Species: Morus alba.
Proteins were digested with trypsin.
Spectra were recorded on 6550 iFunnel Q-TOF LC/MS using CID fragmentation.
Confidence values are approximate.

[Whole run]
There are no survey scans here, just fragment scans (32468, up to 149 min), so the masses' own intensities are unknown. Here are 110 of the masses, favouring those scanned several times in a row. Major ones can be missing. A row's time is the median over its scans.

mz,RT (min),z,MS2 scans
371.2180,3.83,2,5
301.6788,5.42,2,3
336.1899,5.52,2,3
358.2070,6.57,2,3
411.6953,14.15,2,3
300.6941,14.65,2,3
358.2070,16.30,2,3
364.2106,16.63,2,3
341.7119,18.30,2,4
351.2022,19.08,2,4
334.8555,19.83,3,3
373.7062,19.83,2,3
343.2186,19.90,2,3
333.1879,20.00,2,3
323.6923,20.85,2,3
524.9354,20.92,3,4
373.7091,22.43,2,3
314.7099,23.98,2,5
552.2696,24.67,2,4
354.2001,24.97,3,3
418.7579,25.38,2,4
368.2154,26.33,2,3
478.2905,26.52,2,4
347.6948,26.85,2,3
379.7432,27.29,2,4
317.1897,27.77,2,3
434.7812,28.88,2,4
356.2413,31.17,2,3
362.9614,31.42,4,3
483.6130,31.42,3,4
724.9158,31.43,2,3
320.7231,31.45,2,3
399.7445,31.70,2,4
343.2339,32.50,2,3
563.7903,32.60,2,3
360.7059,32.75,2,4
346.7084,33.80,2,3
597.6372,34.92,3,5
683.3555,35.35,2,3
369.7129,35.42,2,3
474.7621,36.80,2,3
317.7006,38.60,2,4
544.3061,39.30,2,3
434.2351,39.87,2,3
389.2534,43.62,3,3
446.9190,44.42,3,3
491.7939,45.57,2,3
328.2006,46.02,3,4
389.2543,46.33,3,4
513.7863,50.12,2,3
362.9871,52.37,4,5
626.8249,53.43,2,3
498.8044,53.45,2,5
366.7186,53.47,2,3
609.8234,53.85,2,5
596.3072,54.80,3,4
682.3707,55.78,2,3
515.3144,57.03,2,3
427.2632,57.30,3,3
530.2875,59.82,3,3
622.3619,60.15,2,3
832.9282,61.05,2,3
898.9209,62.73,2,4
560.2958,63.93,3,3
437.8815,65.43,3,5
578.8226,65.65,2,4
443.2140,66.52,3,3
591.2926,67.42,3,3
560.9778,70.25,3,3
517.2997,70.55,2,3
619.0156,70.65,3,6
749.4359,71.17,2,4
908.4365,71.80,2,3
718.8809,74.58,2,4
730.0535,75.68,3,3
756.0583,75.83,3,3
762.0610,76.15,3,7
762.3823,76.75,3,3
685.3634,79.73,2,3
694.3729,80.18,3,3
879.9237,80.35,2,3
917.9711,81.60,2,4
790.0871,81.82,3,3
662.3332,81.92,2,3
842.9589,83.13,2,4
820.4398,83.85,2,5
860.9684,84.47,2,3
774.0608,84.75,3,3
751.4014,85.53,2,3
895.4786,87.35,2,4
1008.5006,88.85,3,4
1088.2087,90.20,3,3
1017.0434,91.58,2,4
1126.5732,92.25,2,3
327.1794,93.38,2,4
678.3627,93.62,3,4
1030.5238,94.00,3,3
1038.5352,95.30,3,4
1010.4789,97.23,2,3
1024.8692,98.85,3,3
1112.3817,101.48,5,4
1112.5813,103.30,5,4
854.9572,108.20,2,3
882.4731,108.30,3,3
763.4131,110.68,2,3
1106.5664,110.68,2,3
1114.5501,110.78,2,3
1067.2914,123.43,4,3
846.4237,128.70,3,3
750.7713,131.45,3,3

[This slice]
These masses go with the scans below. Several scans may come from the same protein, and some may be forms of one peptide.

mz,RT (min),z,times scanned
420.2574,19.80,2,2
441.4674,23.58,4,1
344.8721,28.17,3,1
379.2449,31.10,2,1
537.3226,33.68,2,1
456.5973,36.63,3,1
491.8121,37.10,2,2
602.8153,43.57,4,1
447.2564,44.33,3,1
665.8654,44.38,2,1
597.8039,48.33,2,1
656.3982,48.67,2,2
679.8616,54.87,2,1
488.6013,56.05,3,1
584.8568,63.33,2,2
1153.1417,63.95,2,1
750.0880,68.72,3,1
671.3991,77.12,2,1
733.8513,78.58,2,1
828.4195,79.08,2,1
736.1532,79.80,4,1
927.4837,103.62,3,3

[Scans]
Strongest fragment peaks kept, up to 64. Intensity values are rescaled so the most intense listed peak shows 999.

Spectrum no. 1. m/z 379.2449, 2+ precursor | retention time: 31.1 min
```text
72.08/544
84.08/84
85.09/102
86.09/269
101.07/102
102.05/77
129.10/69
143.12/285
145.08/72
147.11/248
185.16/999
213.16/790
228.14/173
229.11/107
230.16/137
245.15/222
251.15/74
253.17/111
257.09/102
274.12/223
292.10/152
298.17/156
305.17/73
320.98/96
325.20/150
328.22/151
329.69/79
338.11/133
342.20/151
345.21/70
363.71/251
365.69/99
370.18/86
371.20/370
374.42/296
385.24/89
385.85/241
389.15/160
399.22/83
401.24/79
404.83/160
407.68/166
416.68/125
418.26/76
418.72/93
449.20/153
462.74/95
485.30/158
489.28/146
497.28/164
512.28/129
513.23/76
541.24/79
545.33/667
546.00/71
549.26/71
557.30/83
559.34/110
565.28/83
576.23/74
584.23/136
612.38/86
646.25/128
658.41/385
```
Interpretation: none found

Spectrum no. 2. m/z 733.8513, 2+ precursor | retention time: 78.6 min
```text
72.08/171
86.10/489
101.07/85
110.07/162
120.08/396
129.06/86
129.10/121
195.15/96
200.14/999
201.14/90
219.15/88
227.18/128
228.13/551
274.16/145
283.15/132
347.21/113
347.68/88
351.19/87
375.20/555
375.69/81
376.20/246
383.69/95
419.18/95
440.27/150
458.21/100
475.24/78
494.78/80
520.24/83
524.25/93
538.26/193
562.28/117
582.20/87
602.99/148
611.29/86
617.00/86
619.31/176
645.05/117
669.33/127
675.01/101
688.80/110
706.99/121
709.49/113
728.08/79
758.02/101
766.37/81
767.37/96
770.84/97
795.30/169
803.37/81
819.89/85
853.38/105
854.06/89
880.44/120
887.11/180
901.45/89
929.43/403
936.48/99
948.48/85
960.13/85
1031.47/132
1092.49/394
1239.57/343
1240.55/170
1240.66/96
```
Interpretation: NLFYYFVESER - very high
Source protein: Serine carboxypeptidase-like 20 (L484_007450, W9R7K7, Morus notabilis)
Explained peaks:
```text
72.08/171 [immonium V]
86.10/489 [immonium L/I]
101.07/85 [none]
110.07/162 [none]
120.08/396 [immonium F]
129.06/86 [none]
129.10/121 [none]
195.15/96 [none]
200.14/999 [a2]
201.14/90 [none]
219.15/88 [none]
227.18/128 [none]
228.13/551 [b2]
274.16/145 [none]
283.15/132 [none]
347.21/113 [a3]
347.68/88 [none]
351.19/87 [none]
375.20/555 [b3]
375.69/81 [none]
376.20/246 [none]
383.69/95 [y6(2+)]
419.18/95 [none]
440.27/150 [none]
458.21/100 [none]
475.24/78 [none]
494.78/80 [none]
520.24/83 [y4]
524.25/93 [none]
538.26/193 [b4]
562.28/117 [none]
582.20/87 [none]
602.99/148 [none]
611.29/86 [y9-18(2+)]
617.00/86 [none]
619.31/176 [y5]
645.05/117 [none]
669.33/127 [none]
675.01/101 [none]
688.80/110 [none]
706.99/121 [none]
709.49/113 [none]
728.08/79 [none]
758.02/101 [none]
766.37/81 [y6]
767.37/96 [none]
770.84/97 [none]
795.30/169 [none]
803.37/81 [none]
819.89/85 [none]
853.38/105 [none]
854.06/89 [none]
880.44/120 [none]
887.11/180 [none]
901.45/89 [none]
929.43/403 [y7]
936.48/99 [none]
948.48/85 [none]
960.13/85 [none]
1031.47/132 [none]
1092.49/394 [y8]
1239.57/343 [y9]
1240.55/170 [none]
1240.66/96 [none]
```

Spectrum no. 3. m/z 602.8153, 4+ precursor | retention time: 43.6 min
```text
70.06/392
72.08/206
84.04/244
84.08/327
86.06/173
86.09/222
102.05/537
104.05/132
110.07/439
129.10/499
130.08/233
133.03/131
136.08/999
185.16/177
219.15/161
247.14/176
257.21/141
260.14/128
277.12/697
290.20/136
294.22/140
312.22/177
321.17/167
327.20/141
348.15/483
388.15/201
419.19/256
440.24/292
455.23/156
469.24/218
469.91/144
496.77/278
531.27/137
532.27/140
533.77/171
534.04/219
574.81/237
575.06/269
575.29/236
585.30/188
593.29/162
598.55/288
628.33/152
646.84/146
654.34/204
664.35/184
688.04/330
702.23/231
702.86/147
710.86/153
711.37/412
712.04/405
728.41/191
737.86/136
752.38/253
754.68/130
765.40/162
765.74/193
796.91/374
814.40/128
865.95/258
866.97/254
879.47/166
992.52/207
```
Interpretation: (ac)-AYAAMKPTKPGLEEPQEQIHK - high
Source protein: 40S ribosomal protein S20-2 (L484_014113, W9RZK8, Morus notabilis)
Explained peaks:
```text
70.06/392 [immonium P]
72.08/206 [none]
84.04/244 [immonium E-18]
84.08/327 [none]
86.06/173 [a1]
86.09/222 [immonium L/I]
102.05/537 [none]
104.05/132 [none]
110.07/439 [none]
129.10/499 [none]
130.08/233 [none]
133.03/131 [none]
136.08/999 [immonium Y]
185.16/177 [none]
219.15/161 [none]
247.14/176 [none]
257.21/141 [none]
260.14/128 [none]
277.12/697 [b2]
290.20/136 [none]
294.22/140 [none]
312.22/177 [none]
321.17/167 [none]
327.20/141 [KPT internal]
348.15/483 [b3]
388.15/201 [none]
419.19/256 [b4]
440.24/292 [y7(2+)]
455.23/156 [none]
469.24/218 [none]
469.91/144 [none]
496.77/278 [none]
531.27/137 [none]
532.27/140 [none]
533.77/171 [none]
534.04/219 [none]
574.81/237 [none]
575.06/269 [none]
575.29/236 [none]
585.30/188 [none]
593.29/162 [none]
598.55/288 [parent-17(4+)]
628.33/152 [none]
646.84/146 [none]
654.34/204 [y11(2+)]
664.35/184 [none]
688.04/330 [none]
702.23/231 [none]
702.86/147 [y12(2+)]
710.86/153 [none]
711.37/412 [y19(3+)]
712.04/405 [none]
728.41/191 [none]
737.86/136 [none]
752.38/253 [none]
754.68/130 [none]
765.40/162 [b14(2+)]
765.74/193 [y20(3+)]
796.91/374 [none]
814.40/128 [none]
865.95/258 [y15(2+)]
866.97/254 [none]
879.47/166 [y7]
992.52/207 [none]
```

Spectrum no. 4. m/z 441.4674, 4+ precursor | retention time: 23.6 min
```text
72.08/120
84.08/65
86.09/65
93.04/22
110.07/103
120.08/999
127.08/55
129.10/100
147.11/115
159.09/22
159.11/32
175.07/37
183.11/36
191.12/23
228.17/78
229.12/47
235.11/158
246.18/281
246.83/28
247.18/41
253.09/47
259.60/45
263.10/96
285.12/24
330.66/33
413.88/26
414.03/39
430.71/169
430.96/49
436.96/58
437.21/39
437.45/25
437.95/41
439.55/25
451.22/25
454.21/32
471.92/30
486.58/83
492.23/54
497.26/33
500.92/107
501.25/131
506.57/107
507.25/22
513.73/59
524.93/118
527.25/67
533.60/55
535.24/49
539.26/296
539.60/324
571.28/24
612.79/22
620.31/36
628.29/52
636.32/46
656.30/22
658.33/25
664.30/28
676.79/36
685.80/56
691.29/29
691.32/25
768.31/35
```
Interpretation: no peptide assigned

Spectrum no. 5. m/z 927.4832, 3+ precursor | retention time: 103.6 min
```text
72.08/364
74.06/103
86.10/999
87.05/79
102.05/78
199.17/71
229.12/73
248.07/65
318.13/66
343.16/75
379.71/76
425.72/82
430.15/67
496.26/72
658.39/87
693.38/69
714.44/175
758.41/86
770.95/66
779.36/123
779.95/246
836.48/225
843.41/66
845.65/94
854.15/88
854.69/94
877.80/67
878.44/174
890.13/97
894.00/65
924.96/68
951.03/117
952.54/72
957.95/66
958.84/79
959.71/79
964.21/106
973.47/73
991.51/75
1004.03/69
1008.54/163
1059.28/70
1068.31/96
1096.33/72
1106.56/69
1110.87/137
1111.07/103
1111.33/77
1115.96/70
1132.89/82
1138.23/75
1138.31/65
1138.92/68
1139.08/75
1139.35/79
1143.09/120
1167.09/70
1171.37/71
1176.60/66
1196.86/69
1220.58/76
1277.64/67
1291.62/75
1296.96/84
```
Interpretation: no peptide assigned

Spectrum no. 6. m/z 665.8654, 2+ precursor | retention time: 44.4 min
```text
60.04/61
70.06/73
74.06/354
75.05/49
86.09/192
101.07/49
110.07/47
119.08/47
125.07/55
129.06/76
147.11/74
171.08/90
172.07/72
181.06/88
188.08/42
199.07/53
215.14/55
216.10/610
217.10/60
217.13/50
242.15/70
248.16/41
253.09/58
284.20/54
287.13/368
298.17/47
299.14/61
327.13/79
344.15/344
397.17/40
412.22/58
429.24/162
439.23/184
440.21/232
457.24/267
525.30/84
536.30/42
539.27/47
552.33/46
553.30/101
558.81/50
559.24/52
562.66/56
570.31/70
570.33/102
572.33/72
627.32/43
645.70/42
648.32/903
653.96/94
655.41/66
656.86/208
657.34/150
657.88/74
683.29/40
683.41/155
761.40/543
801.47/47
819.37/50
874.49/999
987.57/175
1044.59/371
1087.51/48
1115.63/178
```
Interpretation: TNAGILLPESSTK - very high
Source protein: Protein groES (L484_010016, W9QG08, Morus notabilis)
Explained peaks:
```text
60.04/61 [none]
70.06/73 [none]
74.06/354 [a1]
75.05/49 [none]
86.09/192 [immonium L/I]
101.07/49 [none]
110.07/47 [none]
119.08/47 [none]
125.07/55 [none]
129.06/76 [none]
147.11/74 [none]
171.08/90 [none]
172.07/72 [none]
181.06/88 [none]
188.08/42 [none]
199.07/53 [b2-17]
215.14/55 [none]
216.10/610 [b2]
217.10/60 [b2+i]
217.13/50 [none]
242.15/70 [AGI internal]
248.16/41 [y2]
253.09/58 [none]
284.20/54 [GIL internal]
287.13/368 [b3]
298.17/47 [none]
299.14/61 [none]
327.13/79 [b4-17]
344.15/344 [b4]
397.17/40 [none]
412.22/58 [none]
429.24/162 [a5]
439.23/184 [b5-18]
440.21/232 [b5-17]
457.24/267 [b5]
525.30/84 [none]
536.30/42 [none]
539.27/47 [none]
552.33/46 [none]
553.30/101 [b6-17]
558.81/50 [none]
559.24/52 [none]
562.66/56 [none]
570.31/70 [none]
570.33/102 [b6]
572.33/72 [none]
627.32/43 [none]
645.70/42 [none]
648.32/903 [y6]
653.96/94 [none]
655.41/66 [none]
656.86/208 [parent-18(2+)]
657.34/150 [parent-17(2+)]
657.88/74 [none]
683.29/40 [none]
683.41/155 [b7]
761.40/543 [y7]
801.47/47 [none]
819.37/50 [none]
874.49/999 [y8]
987.57/175 [y9]
1044.59/371 [y10]
1087.51/48 [none]
1115.63/178 [y11]
```

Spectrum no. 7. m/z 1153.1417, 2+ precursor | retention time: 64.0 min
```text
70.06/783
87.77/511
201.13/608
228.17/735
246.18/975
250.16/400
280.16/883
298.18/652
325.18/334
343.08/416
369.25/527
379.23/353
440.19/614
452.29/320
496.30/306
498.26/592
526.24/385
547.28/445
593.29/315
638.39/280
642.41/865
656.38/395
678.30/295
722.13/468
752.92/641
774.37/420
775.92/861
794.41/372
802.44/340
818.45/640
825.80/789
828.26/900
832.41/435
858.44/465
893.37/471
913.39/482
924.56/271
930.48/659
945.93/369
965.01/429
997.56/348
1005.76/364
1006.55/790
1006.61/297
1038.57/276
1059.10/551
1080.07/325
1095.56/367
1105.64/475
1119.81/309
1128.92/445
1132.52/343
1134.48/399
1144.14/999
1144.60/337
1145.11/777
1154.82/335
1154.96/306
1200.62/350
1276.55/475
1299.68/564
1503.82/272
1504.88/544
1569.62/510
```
Interpretation: VILGSVSNHVVNNGLC(cam)PVTVVK - high
Source protein: MaUSP1-like protein (A0A9E8MGS8, Morus alba)
Explained peaks:
```text
70.06/783 [immonium P]
87.77/511 [none]
201.13/608 [none]
228.17/735 [y2-18]
246.18/975 [y2]
250.16/400 [none]
280.16/883 [none]
298.18/652 [none]
325.18/334 [none]
343.08/416 [none]
369.25/527 [none]
379.23/353 [none]
440.19/614 [none]
452.29/320 [b5-18]
496.30/306 [none]
498.26/592 [none]
526.24/385 [none]
547.28/445 [none]
593.29/315 [none]
638.39/280 [b7-18]
642.41/865 [y6]
656.38/395 [b7]
678.30/295 [none]
722.13/468 [none]
752.92/641 [none]
774.37/420 [none]
775.92/861 [none]
794.41/372 [none]
802.44/340 [y7]
818.45/640 [none]
825.80/789 [none]
828.26/900 [none]
832.41/435 [b16(2+)]
858.44/465 [none]
893.37/471 [none]
913.39/482 [none]
924.56/271 [none]
930.48/659 [b18(2+)]
945.93/369 [none]
965.01/429 [none]
997.56/348 [none]
1005.76/364 [none]
1006.55/790 [b10]
1006.61/297 [none]
1038.57/276 [none]
1059.10/551 [none]
1080.07/325 [b21(2+)]
1095.56/367 [none]
1105.64/475 [b11]
1119.81/309 [none]
1128.92/445 [none]
1132.52/343 [none]
1134.48/399 [none]
1144.14/999 [parent-18(2+)]
1144.60/337 [parent-17(2+)]
1145.11/777 [parent-17(2+)+i]
1154.82/335 [none]
1154.96/306 [none]
1200.62/350 [y11]
1276.55/475 [none]
1299.68/564 [y12]
1503.82/272 [b15]
1504.88/544 [none]
1569.62/510 [none]
```

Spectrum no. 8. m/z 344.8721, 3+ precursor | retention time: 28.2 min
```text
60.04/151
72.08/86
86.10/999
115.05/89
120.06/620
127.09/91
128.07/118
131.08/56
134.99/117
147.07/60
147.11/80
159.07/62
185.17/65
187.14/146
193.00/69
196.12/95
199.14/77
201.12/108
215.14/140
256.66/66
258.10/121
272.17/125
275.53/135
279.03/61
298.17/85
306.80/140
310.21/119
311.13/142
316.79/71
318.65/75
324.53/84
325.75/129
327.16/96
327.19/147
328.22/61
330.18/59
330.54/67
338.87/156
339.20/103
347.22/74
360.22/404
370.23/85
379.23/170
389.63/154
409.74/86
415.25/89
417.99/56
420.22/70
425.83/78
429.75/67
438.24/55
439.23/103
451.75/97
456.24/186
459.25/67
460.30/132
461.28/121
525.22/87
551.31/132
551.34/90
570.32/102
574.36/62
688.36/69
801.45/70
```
Interpretation: ITLSSK(carb)NVK - moderate / ITLSSKNVK(carb) - very low
The doubt is over which residue is modified.
Source protein: 40S ribosomal protein S20-2 (L484_014113, W9RZK8, Morus notabilis), if the peptide is right
Explained peaks (first sequence):
```text
60.04/151 [none]
72.08/86 [immonium V]
86.10/999 [immonium L/I]
115.05/89 [none]
120.06/620 [none]
127.09/91 [none]
128.07/118 [none]
131.08/56 [none]
134.99/117 [none]
147.07/60 [none]
147.11/80 [y1]
159.07/62 [none]
185.17/65 [none]
187.14/146 [a2]
193.00/69 [none]
196.12/95 [none]
199.14/77 [none]
201.12/108 [none]
215.14/140 [b2]
256.66/66 [none]
258.10/121 [none]
272.17/125 [none]
275.53/135 [none]
279.03/61 [none]
298.17/85 [none]
306.80/140 [none]
310.21/119 [b3-18]
311.13/142 [none]
316.79/71 [none]
318.65/75 [none]
324.53/84 [none]
325.75/129 [none]
327.16/96 [none]
327.19/147 [none]
328.22/61 [b3]
330.18/59 [none]
330.54/67 [none]
338.87/156 [parent-18(3+)]
339.20/103 [parent-17(3+)]
347.22/74 [none]
360.22/404 [y3]
370.23/85 [none]
379.23/170 [none]
389.63/154 [none]
409.74/86 [y7(2+)]
415.25/89 [b4]
417.99/56 [none]
420.22/70 [none]
425.83/78 [none]
429.75/67 [none]
438.24/55 [none]
439.23/103 [none]
451.75/97 [y8-17(2+)]
456.24/186 [none]
459.25/67 [LSSK(carb) internal]
460.30/132 [none]
461.28/121 [none]
525.22/87 [none]
551.31/132 [none]
551.34/90 [none]
570.32/102 [none]
574.36/62 [none]
688.36/69 [y6-17]
801.45/70 [y7-17]
```

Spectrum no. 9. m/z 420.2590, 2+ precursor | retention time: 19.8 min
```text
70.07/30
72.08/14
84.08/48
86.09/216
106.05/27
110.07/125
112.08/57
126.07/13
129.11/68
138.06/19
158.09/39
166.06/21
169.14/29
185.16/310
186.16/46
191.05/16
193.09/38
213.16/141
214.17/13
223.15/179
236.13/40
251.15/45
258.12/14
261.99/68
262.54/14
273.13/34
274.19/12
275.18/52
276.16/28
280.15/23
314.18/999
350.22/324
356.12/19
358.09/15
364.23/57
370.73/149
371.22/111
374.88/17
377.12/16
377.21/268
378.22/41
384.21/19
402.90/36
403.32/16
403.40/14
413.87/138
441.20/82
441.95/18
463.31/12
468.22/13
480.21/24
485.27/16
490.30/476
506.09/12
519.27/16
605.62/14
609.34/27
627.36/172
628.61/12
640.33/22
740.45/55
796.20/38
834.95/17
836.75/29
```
Interpretation: VLHITTR - very high
Source protein: 40S ribosomal protein S20-2 (L484_014113, W9RZK8, Morus notabilis)
Explained peaks:
```text
70.07/30 [none]
72.08/14 [immonium V]
84.08/48 [none]
86.09/216 [immonium L/I]
106.05/27 [none]
110.07/125 [none]
112.08/57 [none]
126.07/13 [none]
129.11/68 [immonium R]
138.06/19 [none]
158.09/39 [y1-17]
166.06/21 [none]
169.14/29 [none]
185.16/310 [a2]
186.16/46 [none]
191.05/16 [none]
193.09/38 [none]
213.16/141 [b2]
214.17/13 [none]
223.15/179 [b4-18(2+)]
236.13/40 [none]
251.15/45 [LH internal]
258.12/14 [none]
261.99/68 [none]
262.54/14 [none]
273.13/34 [none]
274.19/12 [none]
275.18/52 [none]
276.16/28 [y2]
280.15/23 [none]
314.18/999 [y5(2+)]
350.22/324 [b3]
356.12/19 [none]
358.09/15 [none]
364.23/57 [LHI internal]
370.73/149 [y6(2+)]
371.22/111 [none]
374.88/17 [none]
377.12/16 [none]
377.21/268 [y3]
378.22/41 [none]
384.21/19 [none]
402.90/36 [none]
403.32/16 [none]
403.40/14 [none]
413.87/138 [none]
441.20/82 [none]
441.95/18 [none]
463.31/12 [b4]
468.22/13 [none]
480.21/24 [none]
485.27/16 [none]
490.30/476 [y4]
506.09/12 [none]
519.27/16 [none]
605.62/14 [none]
609.34/27 [y5-18]
627.36/172 [y5]
628.61/12 [none]
640.33/22 [none]
740.45/55 [y6]
796.20/38 [none]
834.95/17 [none]
836.75/29 [none]
```

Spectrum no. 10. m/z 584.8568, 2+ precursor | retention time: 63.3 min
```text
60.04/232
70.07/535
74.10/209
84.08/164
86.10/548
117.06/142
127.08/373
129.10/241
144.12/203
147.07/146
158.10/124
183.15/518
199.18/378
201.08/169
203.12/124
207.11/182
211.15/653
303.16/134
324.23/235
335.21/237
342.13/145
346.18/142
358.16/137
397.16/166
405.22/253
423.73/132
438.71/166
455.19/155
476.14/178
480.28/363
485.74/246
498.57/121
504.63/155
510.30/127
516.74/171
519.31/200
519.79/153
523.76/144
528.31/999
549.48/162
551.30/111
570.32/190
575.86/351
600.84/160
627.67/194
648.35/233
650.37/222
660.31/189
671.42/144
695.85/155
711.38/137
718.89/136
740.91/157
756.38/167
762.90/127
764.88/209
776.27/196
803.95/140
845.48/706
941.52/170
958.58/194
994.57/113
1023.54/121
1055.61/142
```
Interpretation: IPLSSLVIGNR - very high
Source protein: MaUSP1-like protein (A0A9E8MGS8, Morus alba)
Explained peaks:
```text
60.04/232 [none]
70.07/535 [immonium P]
74.10/209 [none]
84.08/164 [none]
86.10/548 [immonium L/I]
117.06/142 [none]
127.08/373 [none]
129.10/241 [none]
144.12/203 [none]
147.07/146 [none]
158.10/124 [none]
183.15/518 [a2]
199.18/378 [none]
201.08/169 [none]
203.12/124 [none]
207.11/182 [none]
211.15/653 [b2]
303.16/134 [none]
324.23/235 [b3]
335.21/237 [none]
342.13/145 [none]
346.18/142 [y3]
358.16/137 [none]
397.16/166 [none]
405.22/253 [none]
423.73/132 [none]
438.71/166 [none]
455.19/155 [none]
476.14/178 [none]
480.28/363 [b5-18]
485.74/246 [none]
498.57/121 [none]
504.63/155 [none]
510.30/127 [none]
516.74/171 [none]
519.31/200 [y10-18(2+)]
519.79/153 [none]
523.76/144 [none]
528.31/999 [y10(2+)]
549.48/162 [none]
551.30/111 [none]
570.32/190 [none]
575.86/351 [parent-18(2+)]
600.84/160 [none]
627.67/194 [none]
648.35/233 [none]
650.37/222 [none]
660.31/189 [none]
671.42/144 [y6]
695.85/155 [none]
711.38/137 [none]
718.89/136 [none]
740.91/157 [none]
756.38/167 [none]
762.90/127 [none]
764.88/209 [none]
776.27/196 [none]
803.95/140 [none]
845.48/706 [y8]
941.52/170 [none]
958.58/194 [y9]
994.57/113 [none]
1023.54/121 [none]
1055.61/142 [y10]
```

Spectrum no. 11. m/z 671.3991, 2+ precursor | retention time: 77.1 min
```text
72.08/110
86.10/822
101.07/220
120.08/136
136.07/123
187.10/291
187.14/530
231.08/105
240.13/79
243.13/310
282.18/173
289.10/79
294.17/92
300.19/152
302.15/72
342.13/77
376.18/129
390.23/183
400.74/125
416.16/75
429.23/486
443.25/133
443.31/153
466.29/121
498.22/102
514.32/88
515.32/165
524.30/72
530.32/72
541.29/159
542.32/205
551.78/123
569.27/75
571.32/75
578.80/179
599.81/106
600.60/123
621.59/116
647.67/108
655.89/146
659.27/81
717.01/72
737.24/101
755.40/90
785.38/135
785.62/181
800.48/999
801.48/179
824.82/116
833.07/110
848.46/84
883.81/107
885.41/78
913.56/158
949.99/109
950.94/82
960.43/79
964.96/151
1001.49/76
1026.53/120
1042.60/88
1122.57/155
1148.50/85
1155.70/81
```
Interpretation: VSLEIPVTLVSGK - high
Source protein: Beta-galactosidase (L484_007672, W9R6T5, Morus notabilis)
Explained peaks:
```text
72.08/110 [immonium V]
86.10/822 [immonium L/I]
101.07/220 [none]
120.08/136 [none]
136.07/123 [none]
187.10/291 [b2]
187.14/530 [none]
231.08/105 [none]
240.13/79 [none]
243.13/310 [none]
282.18/173 [b3-18]
289.10/79 [none]
294.17/92 [y6-17(2+)]
300.19/152 [b3]
302.15/72 [none]
342.13/77 [none]
376.18/129 [none]
390.23/183 [y4]
400.74/125 [y8(2+)]
416.16/75 [none]
429.23/486 [b4]
443.25/133 [SLEI internal]
443.31/153 [none]
466.29/121 [none]
498.22/102 [none]
514.32/88 [a5]
515.32/165 [none]
524.30/72 [b5-18]
530.32/72 [none]
541.29/159 [none]
542.32/205 [b5]
551.78/123 [none]
569.27/75 [none]
571.32/75 [none]
578.80/179 [none]
599.81/106 [none]
600.60/123 [none]
621.59/116 [none]
647.67/108 [none]
655.89/146 [none]
659.27/81 [none]
717.01/72 [none]
737.24/101 [none]
755.40/90 [none]
785.38/135 [none]
785.62/181 [none]
800.48/999 [y8]
801.48/179 [none]
824.82/116 [none]
833.07/110 [none]
848.46/84 [none]
883.81/107 [none]
885.41/78 [none]
913.56/158 [y9]
949.99/109 [none]
950.94/82 [none]
960.43/79 [none]
964.96/151 [none]
1001.49/76 [none]
1026.53/120 [none]
1042.60/88 [y10]
1122.57/155 [none]
1148.50/85 [none]
1155.70/81 [y11]
```

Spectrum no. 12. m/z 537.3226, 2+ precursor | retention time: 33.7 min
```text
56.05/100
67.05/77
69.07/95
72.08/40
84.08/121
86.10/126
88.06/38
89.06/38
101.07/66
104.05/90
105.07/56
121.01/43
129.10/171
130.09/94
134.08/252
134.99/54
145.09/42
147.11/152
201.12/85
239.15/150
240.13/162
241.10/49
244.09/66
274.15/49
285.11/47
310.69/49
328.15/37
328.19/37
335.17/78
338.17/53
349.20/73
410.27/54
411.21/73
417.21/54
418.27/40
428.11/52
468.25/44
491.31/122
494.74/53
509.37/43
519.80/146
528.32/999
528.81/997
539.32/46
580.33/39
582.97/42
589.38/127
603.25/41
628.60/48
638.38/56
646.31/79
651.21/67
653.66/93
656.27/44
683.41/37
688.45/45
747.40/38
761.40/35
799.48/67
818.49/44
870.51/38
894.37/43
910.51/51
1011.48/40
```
Interpretation: QKEVVVLMK - high
Source protein: MaUSP1-like protein (A0A9E8MGS8, Morus alba)
Explained peaks:
```text
56.05/100 [none]
67.05/77 [none]
69.07/95 [none]
72.08/40 [immonium V]
84.08/121 [none]
86.10/126 [immonium L/I]
88.06/38 [none]
89.06/38 [none]
101.07/66 [a1]
104.05/90 [immonium M]
105.07/56 [none]
121.01/43 [none]
129.10/171 [none]
130.09/94 [y1-17]
134.08/252 [none]
134.99/54 [none]
145.09/42 [none]
147.11/152 [none]
201.12/85 [none]
239.15/150 [b2-18]
240.13/162 [b2-17]
241.10/49 [none]
244.09/66 [none]
274.15/49 [none]
285.11/47 [none]
310.69/49 [none]
328.15/37 [none]
328.19/37 [EVV internal]
335.17/78 [none]
338.17/53 [none]
349.20/73 [none]
410.27/54 [none]
411.21/73 [none]
417.21/54 [none]
418.27/40 [none]
428.11/52 [none]
468.25/44 [none]
491.31/122 [none]
494.74/53 [none]
509.37/43 [none]
519.80/146 [none]
528.32/999 [parent-18(2+)]
528.81/997 [parent-17(2+)]
539.32/46 [none]
580.33/39 [none]
582.97/42 [none]
589.38/127 [y5]
603.25/41 [none]
628.60/48 [none]
638.38/56 [none]
646.31/79 [none]
651.21/67 [none]
653.66/93 [none]
656.27/44 [none]
683.41/37 [b6]
688.45/45 [y6]
747.40/38 [none]
761.40/35 [none]
799.48/67 [y7-18]
818.49/44 [none]
870.51/38 [none]
894.37/43 [none]
910.51/51 [b8-17]
1011.48/40 [none]
```

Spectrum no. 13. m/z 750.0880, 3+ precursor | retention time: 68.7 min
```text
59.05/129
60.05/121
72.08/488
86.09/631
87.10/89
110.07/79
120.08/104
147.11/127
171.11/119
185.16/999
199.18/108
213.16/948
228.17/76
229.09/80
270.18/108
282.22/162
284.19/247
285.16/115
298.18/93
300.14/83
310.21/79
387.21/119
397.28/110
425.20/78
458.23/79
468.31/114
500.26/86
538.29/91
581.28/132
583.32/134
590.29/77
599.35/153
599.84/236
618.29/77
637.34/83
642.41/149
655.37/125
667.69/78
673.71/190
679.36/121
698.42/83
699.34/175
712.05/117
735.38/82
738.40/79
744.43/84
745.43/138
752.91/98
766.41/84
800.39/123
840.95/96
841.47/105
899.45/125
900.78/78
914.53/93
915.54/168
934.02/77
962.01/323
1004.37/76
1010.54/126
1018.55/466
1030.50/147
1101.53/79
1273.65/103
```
Interpretation: VILGSVSNHVVNNGLCPVTVVK - high
Source protein: MaUSP1-like protein (A0A9E8MGS8, Morus alba)
Explained peaks:
```text
59.05/129 [none]
60.05/121 [none]
72.08/488 [immonium V]
86.09/631 [immonium L/I]
87.10/89 [immonium L/I+i]
110.07/79 [immonium H]
120.08/104 [none]
147.11/127 [y1]
171.11/119 [LG internal]
185.16/999 [a2]
199.18/108 [none]
213.16/948 [b2]
228.17/76 [none]
229.09/80 [none]
270.18/108 [none]
282.22/162 [none]
284.19/247 [ILG internal]
285.16/115 [none]
298.18/93 [PVT internal]
300.14/83 [none]
310.21/79 [none]
387.21/119 [none]
397.28/110 [none]
425.20/78 [none]
458.23/79 [none]
468.31/114 [none]
500.26/86 [none]
538.29/91 [none]
581.28/132 [none]
583.32/134 [none]
590.29/77 [none]
599.35/153 [none]
599.84/236 [none]
618.29/77 [none]
637.34/83 [none]
642.41/149 [y6]
655.37/125 [none]
667.69/78 [none]
673.71/190 [none]
679.36/121 [none]
698.42/83 [none]
699.34/175 [none]
712.05/117 [none]
735.38/82 [none]
738.40/79 [none]
744.43/84 [none]
745.43/138 [y7]
752.91/98 [none]
766.41/84 [none]
800.39/123 [none]
840.95/96 [none]
841.47/105 [y8-17]
899.45/125 [none]
900.78/78 [none]
914.53/93 [none]
915.54/168 [y9]
934.02/77 [none]
962.01/323 [y19(2+)]
1004.37/76 [none]
1010.54/126 [none]
1018.55/466 [y20(2+)]
1030.50/147 [none]
1101.53/79 [none]
1273.65/103 [none]
```

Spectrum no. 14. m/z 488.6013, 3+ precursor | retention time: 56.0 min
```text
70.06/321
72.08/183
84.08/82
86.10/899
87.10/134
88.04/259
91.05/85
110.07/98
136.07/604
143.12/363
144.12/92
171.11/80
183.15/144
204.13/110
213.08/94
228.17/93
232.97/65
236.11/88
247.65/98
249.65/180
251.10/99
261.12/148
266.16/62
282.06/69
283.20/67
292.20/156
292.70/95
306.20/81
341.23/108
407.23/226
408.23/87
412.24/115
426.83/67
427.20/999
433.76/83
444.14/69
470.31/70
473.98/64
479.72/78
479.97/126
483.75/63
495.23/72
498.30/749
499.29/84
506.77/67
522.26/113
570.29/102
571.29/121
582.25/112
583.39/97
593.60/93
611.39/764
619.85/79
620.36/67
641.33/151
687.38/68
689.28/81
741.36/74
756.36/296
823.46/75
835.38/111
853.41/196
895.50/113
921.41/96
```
Interpretation: IRVELPDAYPYK - very high
Source protein: E2 ubiquitin-conjugating enzyme (L484_002115, W9RWZ6, Morus notabilis)
Explained peaks:
```text
70.06/321 [immonium P]
72.08/183 [immonium V]
84.08/82 [none]
86.10/899 [immonium L/I]
87.10/134 [none]
88.04/259 [none]
91.05/85 [none]
110.07/98 [none]
136.07/604 [immonium Y]
143.12/363 [none]
144.12/92 [none]
171.11/80 [none]
183.15/144 [none]
204.13/110 [none]
213.08/94 [PD internal]
228.17/93 [none]
232.97/65 [none]
236.11/88 [none]
247.65/98 [none]
249.65/180 [b4(2+)]
251.10/99 [none]
261.12/148 [YP internal]
266.16/62 [none]
282.06/69 [none]
283.20/67 [none]
292.20/156 [none]
292.70/95 [none]
306.20/81 [b5(2+)]
341.23/108 [none]
407.23/226 [y3]
408.23/87 [none]
412.24/115 [b7(2+)]
426.83/67 [none]
427.20/999 [y7(2+)]
433.76/83 [none]
444.14/69 [none]
470.31/70 [a4]
473.98/64 [none]
479.72/78 [none]
479.97/126 [none]
483.75/63 [y8(2+)]
495.23/72 [none]
498.30/749 [b4]
499.29/84 [none]
506.77/67 [none]
522.26/113 [none]
570.29/102 [y4]
571.29/121 [none]
582.25/112 [none]
583.39/97 [none]
593.60/93 [none]
611.39/764 [b5]
619.85/79 [none]
620.36/67 [none]
641.33/151 [y5]
687.38/68 [none]
689.28/81 [none]
741.36/74 [none]
756.36/296 [y6]
823.46/75 [b7]
835.38/111 [none]
853.41/196 [y7]
895.50/113 [none]
921.41/96 [none]
```

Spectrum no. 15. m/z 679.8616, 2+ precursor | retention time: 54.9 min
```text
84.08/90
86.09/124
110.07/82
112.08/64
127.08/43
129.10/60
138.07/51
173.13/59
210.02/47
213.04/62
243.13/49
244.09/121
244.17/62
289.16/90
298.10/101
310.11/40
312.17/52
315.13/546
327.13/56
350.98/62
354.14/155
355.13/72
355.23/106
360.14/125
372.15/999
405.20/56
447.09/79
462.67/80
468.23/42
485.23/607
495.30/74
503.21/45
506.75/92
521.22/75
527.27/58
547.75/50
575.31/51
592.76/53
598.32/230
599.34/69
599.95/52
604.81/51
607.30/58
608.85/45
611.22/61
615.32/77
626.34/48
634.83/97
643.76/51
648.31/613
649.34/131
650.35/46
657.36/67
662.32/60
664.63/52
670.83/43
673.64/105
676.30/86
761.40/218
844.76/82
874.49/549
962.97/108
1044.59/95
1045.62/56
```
Relative to scan 6, this peptide measures about 27.99 Da heavier. Recurring here: that scan's y6, y7, y8 and y10. Moved by the same mass: scan 6's b2 to 244.09, b3 to 315.13, b4 to 372.15, b5 to 485.23, b6 to 598.32.
Interpretation: (fo)-TNAGILLPESSTK - high
Source protein: Protein groES (L484_010016, W9QG08, Morus notabilis)
Explained peaks:
```text
84.08/90 [immonium K-17]
86.09/124 [immonium L/I]
110.07/82 [none]
112.08/64 [none]
127.08/43 [none]
129.10/60 [none]
138.07/51 [none]
173.13/59 [none]
210.02/47 [none]
213.04/62 [none]
243.13/49 [none]
244.09/121 [b2]
244.17/62 [none]
289.16/90 [none]
298.10/101 [b3-17]
310.11/40 [none]
312.17/52 [none]
315.13/546 [b3]
327.13/56 [none]
350.98/62 [none]
354.14/155 [b4-18]
355.13/72 [none]
355.23/106 [AGIL internal]
360.14/125 [none]
372.15/999 [b4]
405.20/56 [y4-17]
447.09/79 [none]
462.67/80 [none]
468.23/42 [none]
485.23/607 [b5]
495.30/74 [none]
503.21/45 [none]
506.75/92 [none]
521.22/75 [none]
527.27/58 [none]
547.75/50 [none]
575.31/51 [none]
592.76/53 [none]
598.32/230 [b6]
599.34/69 [none]
599.95/52 [none]
604.81/51 [none]
607.30/58 [none]
608.85/45 [none]
611.22/61 [none]
615.32/77 [none]
626.34/48 [none]
634.83/97 [none]
643.76/51 [none]
648.31/613 [y6]
649.34/131 [none]
650.35/46 [none]
657.36/67 [none]
662.32/60 [none]
664.63/52 [none]
670.83/43 [none]
673.64/105 [none]
676.30/86 [none]
761.40/218 [y7]
844.76/82 [none]
874.49/549 [y8]
962.97/108 [none]
1044.59/95 [y10]
1045.62/56 [none]
```

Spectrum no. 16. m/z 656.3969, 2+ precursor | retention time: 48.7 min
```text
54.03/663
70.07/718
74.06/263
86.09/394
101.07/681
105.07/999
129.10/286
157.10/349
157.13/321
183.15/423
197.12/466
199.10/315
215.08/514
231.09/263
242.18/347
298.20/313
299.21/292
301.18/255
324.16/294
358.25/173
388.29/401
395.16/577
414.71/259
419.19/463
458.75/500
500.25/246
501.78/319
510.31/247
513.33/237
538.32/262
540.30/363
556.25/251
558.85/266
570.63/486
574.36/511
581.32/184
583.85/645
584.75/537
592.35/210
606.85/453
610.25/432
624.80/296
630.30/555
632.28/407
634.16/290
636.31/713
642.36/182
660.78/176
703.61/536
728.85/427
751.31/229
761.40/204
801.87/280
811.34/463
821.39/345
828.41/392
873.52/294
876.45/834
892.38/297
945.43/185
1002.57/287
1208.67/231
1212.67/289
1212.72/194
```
Interpretation: no peptide assigned

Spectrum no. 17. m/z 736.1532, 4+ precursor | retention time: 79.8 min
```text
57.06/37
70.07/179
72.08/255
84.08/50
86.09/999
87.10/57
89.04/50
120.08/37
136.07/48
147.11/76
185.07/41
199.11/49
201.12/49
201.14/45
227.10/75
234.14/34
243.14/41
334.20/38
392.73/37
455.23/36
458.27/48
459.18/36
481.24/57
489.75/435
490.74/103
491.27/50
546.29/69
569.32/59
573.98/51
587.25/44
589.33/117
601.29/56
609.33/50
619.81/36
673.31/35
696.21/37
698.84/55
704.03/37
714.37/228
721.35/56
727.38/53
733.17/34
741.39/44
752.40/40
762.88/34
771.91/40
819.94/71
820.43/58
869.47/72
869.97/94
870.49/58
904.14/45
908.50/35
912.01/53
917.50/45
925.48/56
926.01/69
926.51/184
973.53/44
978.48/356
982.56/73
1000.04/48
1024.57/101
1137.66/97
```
Interpretation: DKSGNVLPVALKEGETVLLPEYGGTQVK - high
Source protein: Protein groES (L484_010016, W9QG08, Morus notabilis)
Explained peaks:
```text
57.06/37 [none]
70.07/179 [immonium P]
72.08/255 [immonium V]
84.08/50 [immonium K-17]
86.09/999 [immonium L/I]
87.10/57 [none]
89.04/50 [none]
120.08/37 [none]
136.07/48 [none]
147.11/76 [y1]
185.07/41 [none]
199.11/49 [none]
201.12/49 [none]
201.14/45 [none]
227.10/75 [b2-17]
234.14/34 [none]
243.14/41 [none]
334.20/38 [none]
392.73/37 [none]
455.23/36 [none]
458.27/48 [y4-17]
459.18/36 [none]
481.24/57 [y9-17(2+)]
489.75/435 [y9(2+)]
490.74/103 [none]
491.27/50 [b10(2+)]
546.29/69 [y10(2+)]
569.32/59 [none]
573.98/51 [none]
587.25/44 [none]
589.33/117 [y6]
601.29/56 [b6]
609.33/50 [none]
619.81/36 [none]
673.31/35 [none]
696.21/37 [none]
698.84/55 [none]
704.03/37 [none]
714.37/228 [b7]
721.35/56 [none]
727.38/53 [none]
733.17/34 [none]
741.39/44 [none]
752.40/40 [y7]
762.88/34 [none]
771.91/40 [none]
819.94/71 [b16(2+)]
820.43/58 [none]
869.47/72 [b17(2+)]
869.97/94 [b17(2+)+i]
870.49/58 [none]
904.14/45 [none]
908.50/35 [none]
912.01/53 [none]
917.50/45 [b18-17(2+)]
925.48/56 [none]
926.01/69 [b18(2+)]
926.51/184 [none]
973.53/44 [none]
978.48/356 [y9]
982.56/73 [b19(2+)]
1000.04/48 [none]
1024.57/101 [none]
1137.66/97 [none]
```

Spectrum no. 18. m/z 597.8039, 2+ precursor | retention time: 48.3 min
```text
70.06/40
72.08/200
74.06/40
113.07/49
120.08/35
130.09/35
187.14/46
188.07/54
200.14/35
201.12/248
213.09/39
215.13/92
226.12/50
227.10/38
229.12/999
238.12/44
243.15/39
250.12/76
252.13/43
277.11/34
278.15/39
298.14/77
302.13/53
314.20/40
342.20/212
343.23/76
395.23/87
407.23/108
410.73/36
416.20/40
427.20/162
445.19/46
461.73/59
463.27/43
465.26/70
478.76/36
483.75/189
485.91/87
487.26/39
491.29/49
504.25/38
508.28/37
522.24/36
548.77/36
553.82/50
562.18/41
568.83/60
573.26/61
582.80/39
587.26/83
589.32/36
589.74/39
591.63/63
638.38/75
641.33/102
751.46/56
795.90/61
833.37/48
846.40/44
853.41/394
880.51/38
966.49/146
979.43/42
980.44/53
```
Against scan 14, this peptide measures about 269.19 Da lighter. The peaks in common include that scan's y3, y5, y7, y7(2+) and y8(2+). Moved by the same mass: that scan's b4 to 229.12 (b2 here), b5 to 342.20 (b3 here).
Interpretation: VELPDAYPYK - high
Source protein: E2 ubiquitin-conjugating enzyme (L484_002115, W9RWZ6, Morus notabilis)
Explained peaks:
```text
70.06/40 [immonium P]
72.08/200 [immonium V]
74.06/40 [none]
113.07/49 [none]
120.08/35 [none]
130.09/35 [y1-17]
187.14/46 [none]
188.07/54 [none]
200.14/35 [none]
201.12/248 [a2]
213.09/39 [PD internal]
215.13/92 [none]
226.12/50 [none]
227.10/38 [none]
229.12/999 [b2]
238.12/44 [none]
243.15/39 [none]
250.12/76 [none]
252.13/43 [none]
277.11/34 [none]
278.15/39 [none]
298.14/77 [none]
302.13/53 [none]
314.20/40 [a3]
342.20/212 [b3]
343.23/76 [none]
395.23/87 [none]
407.23/108 [y3]
410.73/36 [none]
416.20/40 [none]
427.20/162 [y7(2+)]
445.19/46 [none]
461.73/59 [none]
463.27/43 [none]
465.26/70 [none]
478.76/36 [none]
483.75/189 [y8(2+)]
485.91/87 [none]
487.26/39 [none]
491.29/49 [none]
504.25/38 [none]
508.28/37 [none]
522.24/36 [none]
548.77/36 [none]
553.82/50 [none]
562.18/41 [none]
568.83/60 [none]
573.26/61 [none]
582.80/39 [none]
587.26/83 [none]
589.32/36 [none]
589.74/39 [none]
591.63/63 [none]
638.38/75 [none]
641.33/102 [y5]
751.46/56 [none]
795.90/61 [none]
833.37/48 [none]
846.40/44 [none]
853.41/394 [y7]
880.51/38 [none]
966.49/146 [y8]
979.43/42 [none]
980.44/53 [none]
```

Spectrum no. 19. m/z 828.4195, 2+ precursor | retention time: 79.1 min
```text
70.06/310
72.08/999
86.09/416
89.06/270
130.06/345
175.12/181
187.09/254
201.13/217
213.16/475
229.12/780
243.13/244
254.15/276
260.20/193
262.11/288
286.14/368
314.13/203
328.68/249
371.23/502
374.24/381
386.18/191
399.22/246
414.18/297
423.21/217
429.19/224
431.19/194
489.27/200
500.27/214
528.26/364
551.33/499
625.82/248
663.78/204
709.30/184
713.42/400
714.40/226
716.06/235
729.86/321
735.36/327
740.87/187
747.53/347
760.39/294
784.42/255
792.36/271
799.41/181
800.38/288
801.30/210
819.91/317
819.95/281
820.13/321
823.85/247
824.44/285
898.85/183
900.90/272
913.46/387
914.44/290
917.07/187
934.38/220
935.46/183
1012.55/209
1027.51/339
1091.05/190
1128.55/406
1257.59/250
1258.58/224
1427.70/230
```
Interpretation: VEGLETLDYFDNLK - high
Source protein: glucose-6-phosphate 1-epimerase (L484_016733, W9QVI3, Morus notabilis)
Explained peaks:
```text
70.06/310 [none]
72.08/999 [immonium V]
86.09/416 [immonium L/I]
89.06/270 [none]
130.06/345 [none]
175.12/181 [none]
187.09/254 [none]
201.13/217 [a2]
213.16/475 [none]
229.12/780 [b2]
243.13/244 [none]
254.15/276 [none]
260.20/193 [y2]
262.11/288 [none]
286.14/368 [b3]
314.13/203 [none]
328.68/249 [none]
371.23/502 [a4]
374.24/381 [y3]
386.18/191 [none]
399.22/246 [b4]
414.18/297 [none]
423.21/217 [none]
429.19/224 [none]
431.19/194 [none]
489.27/200 [y4]
500.27/214 [a5]
528.26/364 [b5]
551.33/499 [none]
625.82/248 [none]
663.78/204 [none]
709.30/184 [none]
713.42/400 [none]
714.40/226 [none]
716.06/235 [none]
729.86/321 [none]
735.36/327 [none]
740.87/187 [none]
747.53/347 [none]
760.39/294 [none]
784.42/255 [none]
792.36/271 [none]
799.41/181 [y6]
800.38/288 [none]
801.30/210 [none]
819.91/317 [parent-17(2+)]
819.95/281 [none]
820.13/321 [none]
823.85/247 [none]
824.44/285 [none]
898.85/183 [none]
900.90/272 [none]
913.46/387 [none]
914.44/290 [y7]
917.07/187 [none]
934.38/220 [none]
935.46/183 [none]
1012.55/209 [none]
1027.51/339 [y8]
1091.05/190 [none]
1128.55/406 [y9]
1257.59/250 [y10]
1258.58/224 [none]
1427.70/230 [y12]
```

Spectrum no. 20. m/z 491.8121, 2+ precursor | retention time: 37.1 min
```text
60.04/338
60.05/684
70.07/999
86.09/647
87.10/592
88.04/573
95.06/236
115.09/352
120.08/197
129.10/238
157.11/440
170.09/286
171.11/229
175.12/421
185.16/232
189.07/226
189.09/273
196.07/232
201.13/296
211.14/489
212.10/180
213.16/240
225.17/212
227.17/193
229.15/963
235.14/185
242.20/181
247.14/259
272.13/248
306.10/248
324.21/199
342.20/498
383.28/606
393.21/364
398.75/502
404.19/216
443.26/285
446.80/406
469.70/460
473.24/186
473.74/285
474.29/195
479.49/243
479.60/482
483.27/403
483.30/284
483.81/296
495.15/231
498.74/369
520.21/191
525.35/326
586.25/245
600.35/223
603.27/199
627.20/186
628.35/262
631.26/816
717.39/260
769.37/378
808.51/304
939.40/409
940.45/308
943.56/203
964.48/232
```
Interpretation: RLIPTLNR - moderate
Source protein: Protein groES (L484_010016, W9QG08, Morus notabilis), if the peptide is right
Explained peaks:
```text
60.04/338 [none]
60.05/684 [none]
70.07/999 [immonium P]
86.09/647 [immonium L/I]
87.10/592 [none]
88.04/573 [none]
95.06/236 [none]
115.09/352 [none]
120.08/197 [none]
129.10/238 [none]
157.11/440 [y1-18]
170.09/286 [none]
171.11/229 [none]
175.12/421 [y1]
185.16/232 [none]
189.07/226 [none]
189.09/273 [none]
196.07/232 [none]
201.13/296 [none]
211.14/489 [none]
212.10/180 [none]
213.16/240 [none]
225.17/212 [none]
227.17/193 [none]
229.15/963 [none]
235.14/185 [none]
242.20/181 [a2]
247.14/259 [none]
272.13/248 [none]
306.10/248 [none]
324.21/199 [none]
342.20/498 [none]
383.28/606 [b3]
393.21/364 [none]
398.75/502 [none]
404.19/216 [none]
443.26/285 [none]
446.80/406 [none]
469.70/460 [none]
473.24/186 [none]
473.74/285 [none]
474.29/195 [none]
479.49/243 [none]
479.60/482 [none]
483.27/403 [none]
483.30/284 [parent-17(2+)]
483.81/296 [parent-17(2+)+i]
495.15/231 [none]
498.74/369 [none]
520.21/191 [none]
525.35/326 [none]
586.25/245 [none]
600.35/223 [y5]
603.27/199 [none]
627.20/186 [none]
628.35/262 [none]
631.26/816 [none]
717.39/260 [none]
769.37/378 [none]
808.51/304 [b7]
939.40/409 [none]
940.45/308 [none]
943.56/203 [none]
964.48/232 [none]
```

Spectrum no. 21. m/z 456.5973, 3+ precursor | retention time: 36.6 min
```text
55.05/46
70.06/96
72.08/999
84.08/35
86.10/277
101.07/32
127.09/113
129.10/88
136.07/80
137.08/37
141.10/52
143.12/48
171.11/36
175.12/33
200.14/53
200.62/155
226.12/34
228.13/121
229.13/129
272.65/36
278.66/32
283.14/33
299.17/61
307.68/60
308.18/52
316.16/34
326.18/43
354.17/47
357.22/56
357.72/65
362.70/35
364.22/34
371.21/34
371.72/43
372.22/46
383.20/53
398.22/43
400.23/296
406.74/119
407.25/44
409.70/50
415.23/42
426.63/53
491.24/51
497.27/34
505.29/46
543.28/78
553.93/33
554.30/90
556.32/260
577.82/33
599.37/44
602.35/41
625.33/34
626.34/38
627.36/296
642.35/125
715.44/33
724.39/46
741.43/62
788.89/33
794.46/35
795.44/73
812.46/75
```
Interpretation: LNSGK(carb)VVAVGPGAR - high
Source protein: Protein groES (L484_010016, W9QG08, Morus notabilis)
Explained peaks:
```text
55.05/46 [none]
70.06/96 [immonium P]
72.08/999 [immonium V]
84.08/35 [none]
86.10/277 [immonium L/I]
101.07/32 [none]
127.09/113 [none]
129.10/88 [none]
136.07/80 [none]
137.08/37 [none]
141.10/52 [none]
143.12/48 [none]
171.11/36 [none]
175.12/33 [y1]
200.14/53 [a2]
200.62/155 [y4(2+)]
226.12/34 [none]
228.13/121 [b2]
229.13/129 [y5(2+)]
272.65/36 [none]
278.66/32 [none]
283.14/33 [none]
299.17/61 [none]
307.68/60 [none]
308.18/52 [none]
316.16/34 [none]
326.18/43 [none]
354.17/47 [none]
357.22/56 [none]
357.72/65 [none]
362.70/35 [b7-17(2+)]
364.22/34 [none]
371.21/34 [b7(2+)]
371.72/43 [none]
372.22/46 [none]
383.20/53 [y4-17]
398.22/43 [b8-17(2+)]
400.23/296 [y4]
406.74/119 [b8(2+)]
407.25/44 [none]
409.70/50 [none]
415.23/42 [SGK(carb)V internal]
426.63/53 [none]
491.24/51 [none]
497.27/34 [none]
505.29/46 [none]
543.28/78 [b5]
553.93/33 [none]
554.30/90 [none]
556.32/260 [y6]
577.82/33 [none]
599.37/44 [none]
602.35/41 [none]
625.33/34 [b6-17]
626.34/38 [none]
627.36/296 [y7]
642.35/125 [b6]
715.44/33 [none]
724.39/46 [b7-17]
741.43/62 [b7]
788.89/33 [none]
794.46/35 [b8-18]
795.44/73 [b8-17]
812.46/75 [b8]
```

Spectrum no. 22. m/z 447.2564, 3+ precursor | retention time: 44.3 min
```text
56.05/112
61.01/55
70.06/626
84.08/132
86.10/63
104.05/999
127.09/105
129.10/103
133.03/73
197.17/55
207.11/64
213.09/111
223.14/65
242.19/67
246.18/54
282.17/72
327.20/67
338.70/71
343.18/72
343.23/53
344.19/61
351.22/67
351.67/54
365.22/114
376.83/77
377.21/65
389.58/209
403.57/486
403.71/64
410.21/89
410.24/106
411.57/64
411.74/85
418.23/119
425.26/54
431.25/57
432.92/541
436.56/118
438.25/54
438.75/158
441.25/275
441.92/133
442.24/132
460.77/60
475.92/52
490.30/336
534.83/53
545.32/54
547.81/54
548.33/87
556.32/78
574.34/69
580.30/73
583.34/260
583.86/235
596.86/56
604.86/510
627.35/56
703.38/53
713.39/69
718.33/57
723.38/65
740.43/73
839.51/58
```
Compared with scan 9, the neutral mass is about 500.24 Da heavier. The peaks in common include scan 9's y3, y4, y5 and y6. Shifted by that mass: scan 9's b2 to 713.39 (b6 here).
Interpretation: MPTK(carb)VLHITTR - low / (carb)-MPTKVLHITTR - very low
The doubt is over which residue is modified.
Source protein: 40S ribosomal protein S20-2 (L484_014113, W9RZK8, Morus notabilis), if the peptide is right
Explained peaks (first sequence):
```text
56.05/112 [none]
61.01/55 [none]
70.06/626 [immonium P]
84.08/132 [none]
86.10/63 [immonium L/I]
104.05/999 [immonium M]
127.09/105 [none]
129.10/103 [none]
133.03/73 [none]
197.17/55 [none]
207.11/64 [none]
213.09/111 [none]
223.14/65 [none]
242.19/67 [none]
246.18/54 [none]
282.17/72 [none]
327.20/67 [none]
338.70/71 [none]
343.18/72 [none]
343.23/53 [none]
344.19/61 [none]
351.22/67 [none]
351.67/54 [none]
365.22/114 [none]
376.83/77 [none]
377.21/65 [y3]
389.58/209 [none]
403.57/486 [y10(3+)]
403.71/64 [none]
410.21/89 [none]
410.24/106 [none]
411.57/64 [none]
411.74/85 [y7-17(2+)]
418.23/119 [none]
425.26/54 [none]
431.25/57 [none]
432.92/541 [none]
436.56/118 [none]
438.25/54 [none]
438.75/158 [none]
441.25/275 [parent-18(3+)]
441.92/133 [none]
442.24/132 [none]
460.77/60 [none]
475.92/52 [none]
490.30/336 [y4]
534.83/53 [none]
545.32/54 [none]
547.81/54 [y9-17(2+)]
548.33/87 [none]
556.32/78 [y9(2+)]
574.34/69 [none]
580.30/73 [none]
583.34/260 [none]
583.86/235 [none]
596.86/56 [none]
604.86/510 [y10(2+)]
627.35/56 [y5]
703.38/53 [none]
713.39/69 [b6]
718.33/57 [none]
723.38/65 [none]
740.43/73 [y6]
839.51/58 [y7]
```

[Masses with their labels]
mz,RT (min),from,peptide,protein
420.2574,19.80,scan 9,VLHITTR,40S ribosomal protein S20-2 (W9RZK8)
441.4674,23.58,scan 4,unlabelled,-
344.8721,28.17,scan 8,ITLSSK(carb)NVK (uncertain),"40S ribosomal protein S20-2 (W9RZK8), if the peptide is right"
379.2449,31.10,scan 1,unlabelled,-
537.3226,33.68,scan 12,QKEVVVLMK,MaUSP1-like protein (A0A9E8MGS8)
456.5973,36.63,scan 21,LNSGK(carb)VVAVGPGAR,Protein groES (W9QG08)
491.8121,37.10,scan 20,RLIPTLNR (uncertain),"Protein groES (W9QG08), if the peptide is right"
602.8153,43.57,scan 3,(ac)-AYAAMKPTKPGLEEPQEQIHK,40S ribosomal protein S20-2 (W9RZK8)
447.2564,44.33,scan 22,MPTK(carb)VLHITTR (uncertain),"40S ribosomal protein S20-2 (W9RZK8), if the peptide is right"
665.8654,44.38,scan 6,TNAGILLPESSTK,Protein groES (W9QG08)
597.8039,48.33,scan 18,VELPDAYPYK,E2 ubiquitin-conjugating enzyme (W9RWZ6)
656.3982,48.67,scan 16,unlabelled,-
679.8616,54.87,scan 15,(fo)-TNAGILLPESSTK,Protein groES (W9QG08)
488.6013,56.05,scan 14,IRVELPDAYPYK,E2 ubiquitin-conjugating enzyme (W9RWZ6)
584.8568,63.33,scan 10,IPLSSLVIGNR,MaUSP1-like protein (A0A9E8MGS8)
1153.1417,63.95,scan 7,VILGSVSNHVVNNGLC(cam)PVTVVK,MaUSP1-like protein (A0A9E8MGS8)
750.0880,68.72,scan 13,VILGSVSNHVVNNGLCPVTVVK,MaUSP1-like protein (A0A9E8MGS8)
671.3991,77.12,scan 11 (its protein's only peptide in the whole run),VSLEIPVTLVSGK,Beta-galactosidase (W9R6T5) (rests on one peptide)
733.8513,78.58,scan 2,NLFYYFVESER,Serine carboxypeptidase-like 20 (W9R7K7)
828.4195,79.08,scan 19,VEGLETLDYFDNLK,glucose-6-phosphate 1-epimerase (W9QVI3)
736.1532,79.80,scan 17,DKSGNVLPVALKEGETVLLPEYGGTQVK,Protein groES (W9QG08)
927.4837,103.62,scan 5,unlabelled,-

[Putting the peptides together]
- Scans 3 and 9: 2 peptides of 40S ribosomal protein S20-2 (L484_014113, W9RZK8, Morus notabilis). These scans cover residues 2-22 and 63-69 of its 122 residues. Scans 8 and 22 may belong here too.
- Scans 6, 15, 17 and 21: 3 peptides of Protein groES (L484_010016, W9QG08, Morus notabilis). These scans cover residues 24-78 of its 98 residues. Scan 20 may belong here too.
- Scans 7, 10, 12 and 13: 3 peptides of MaUSP1-like protein (A0A9E8MGS8, Morus alba). These scans cover residues 93-101, 118-128 and 136-157 of its 166 residues.
- Scans 14 and 18: 2 peptides of E2 ubiquitin-conjugating enzyme (L484_002115, W9RWZ6, Morus notabilis). These scans cover residues 51-62 of its 186 residues.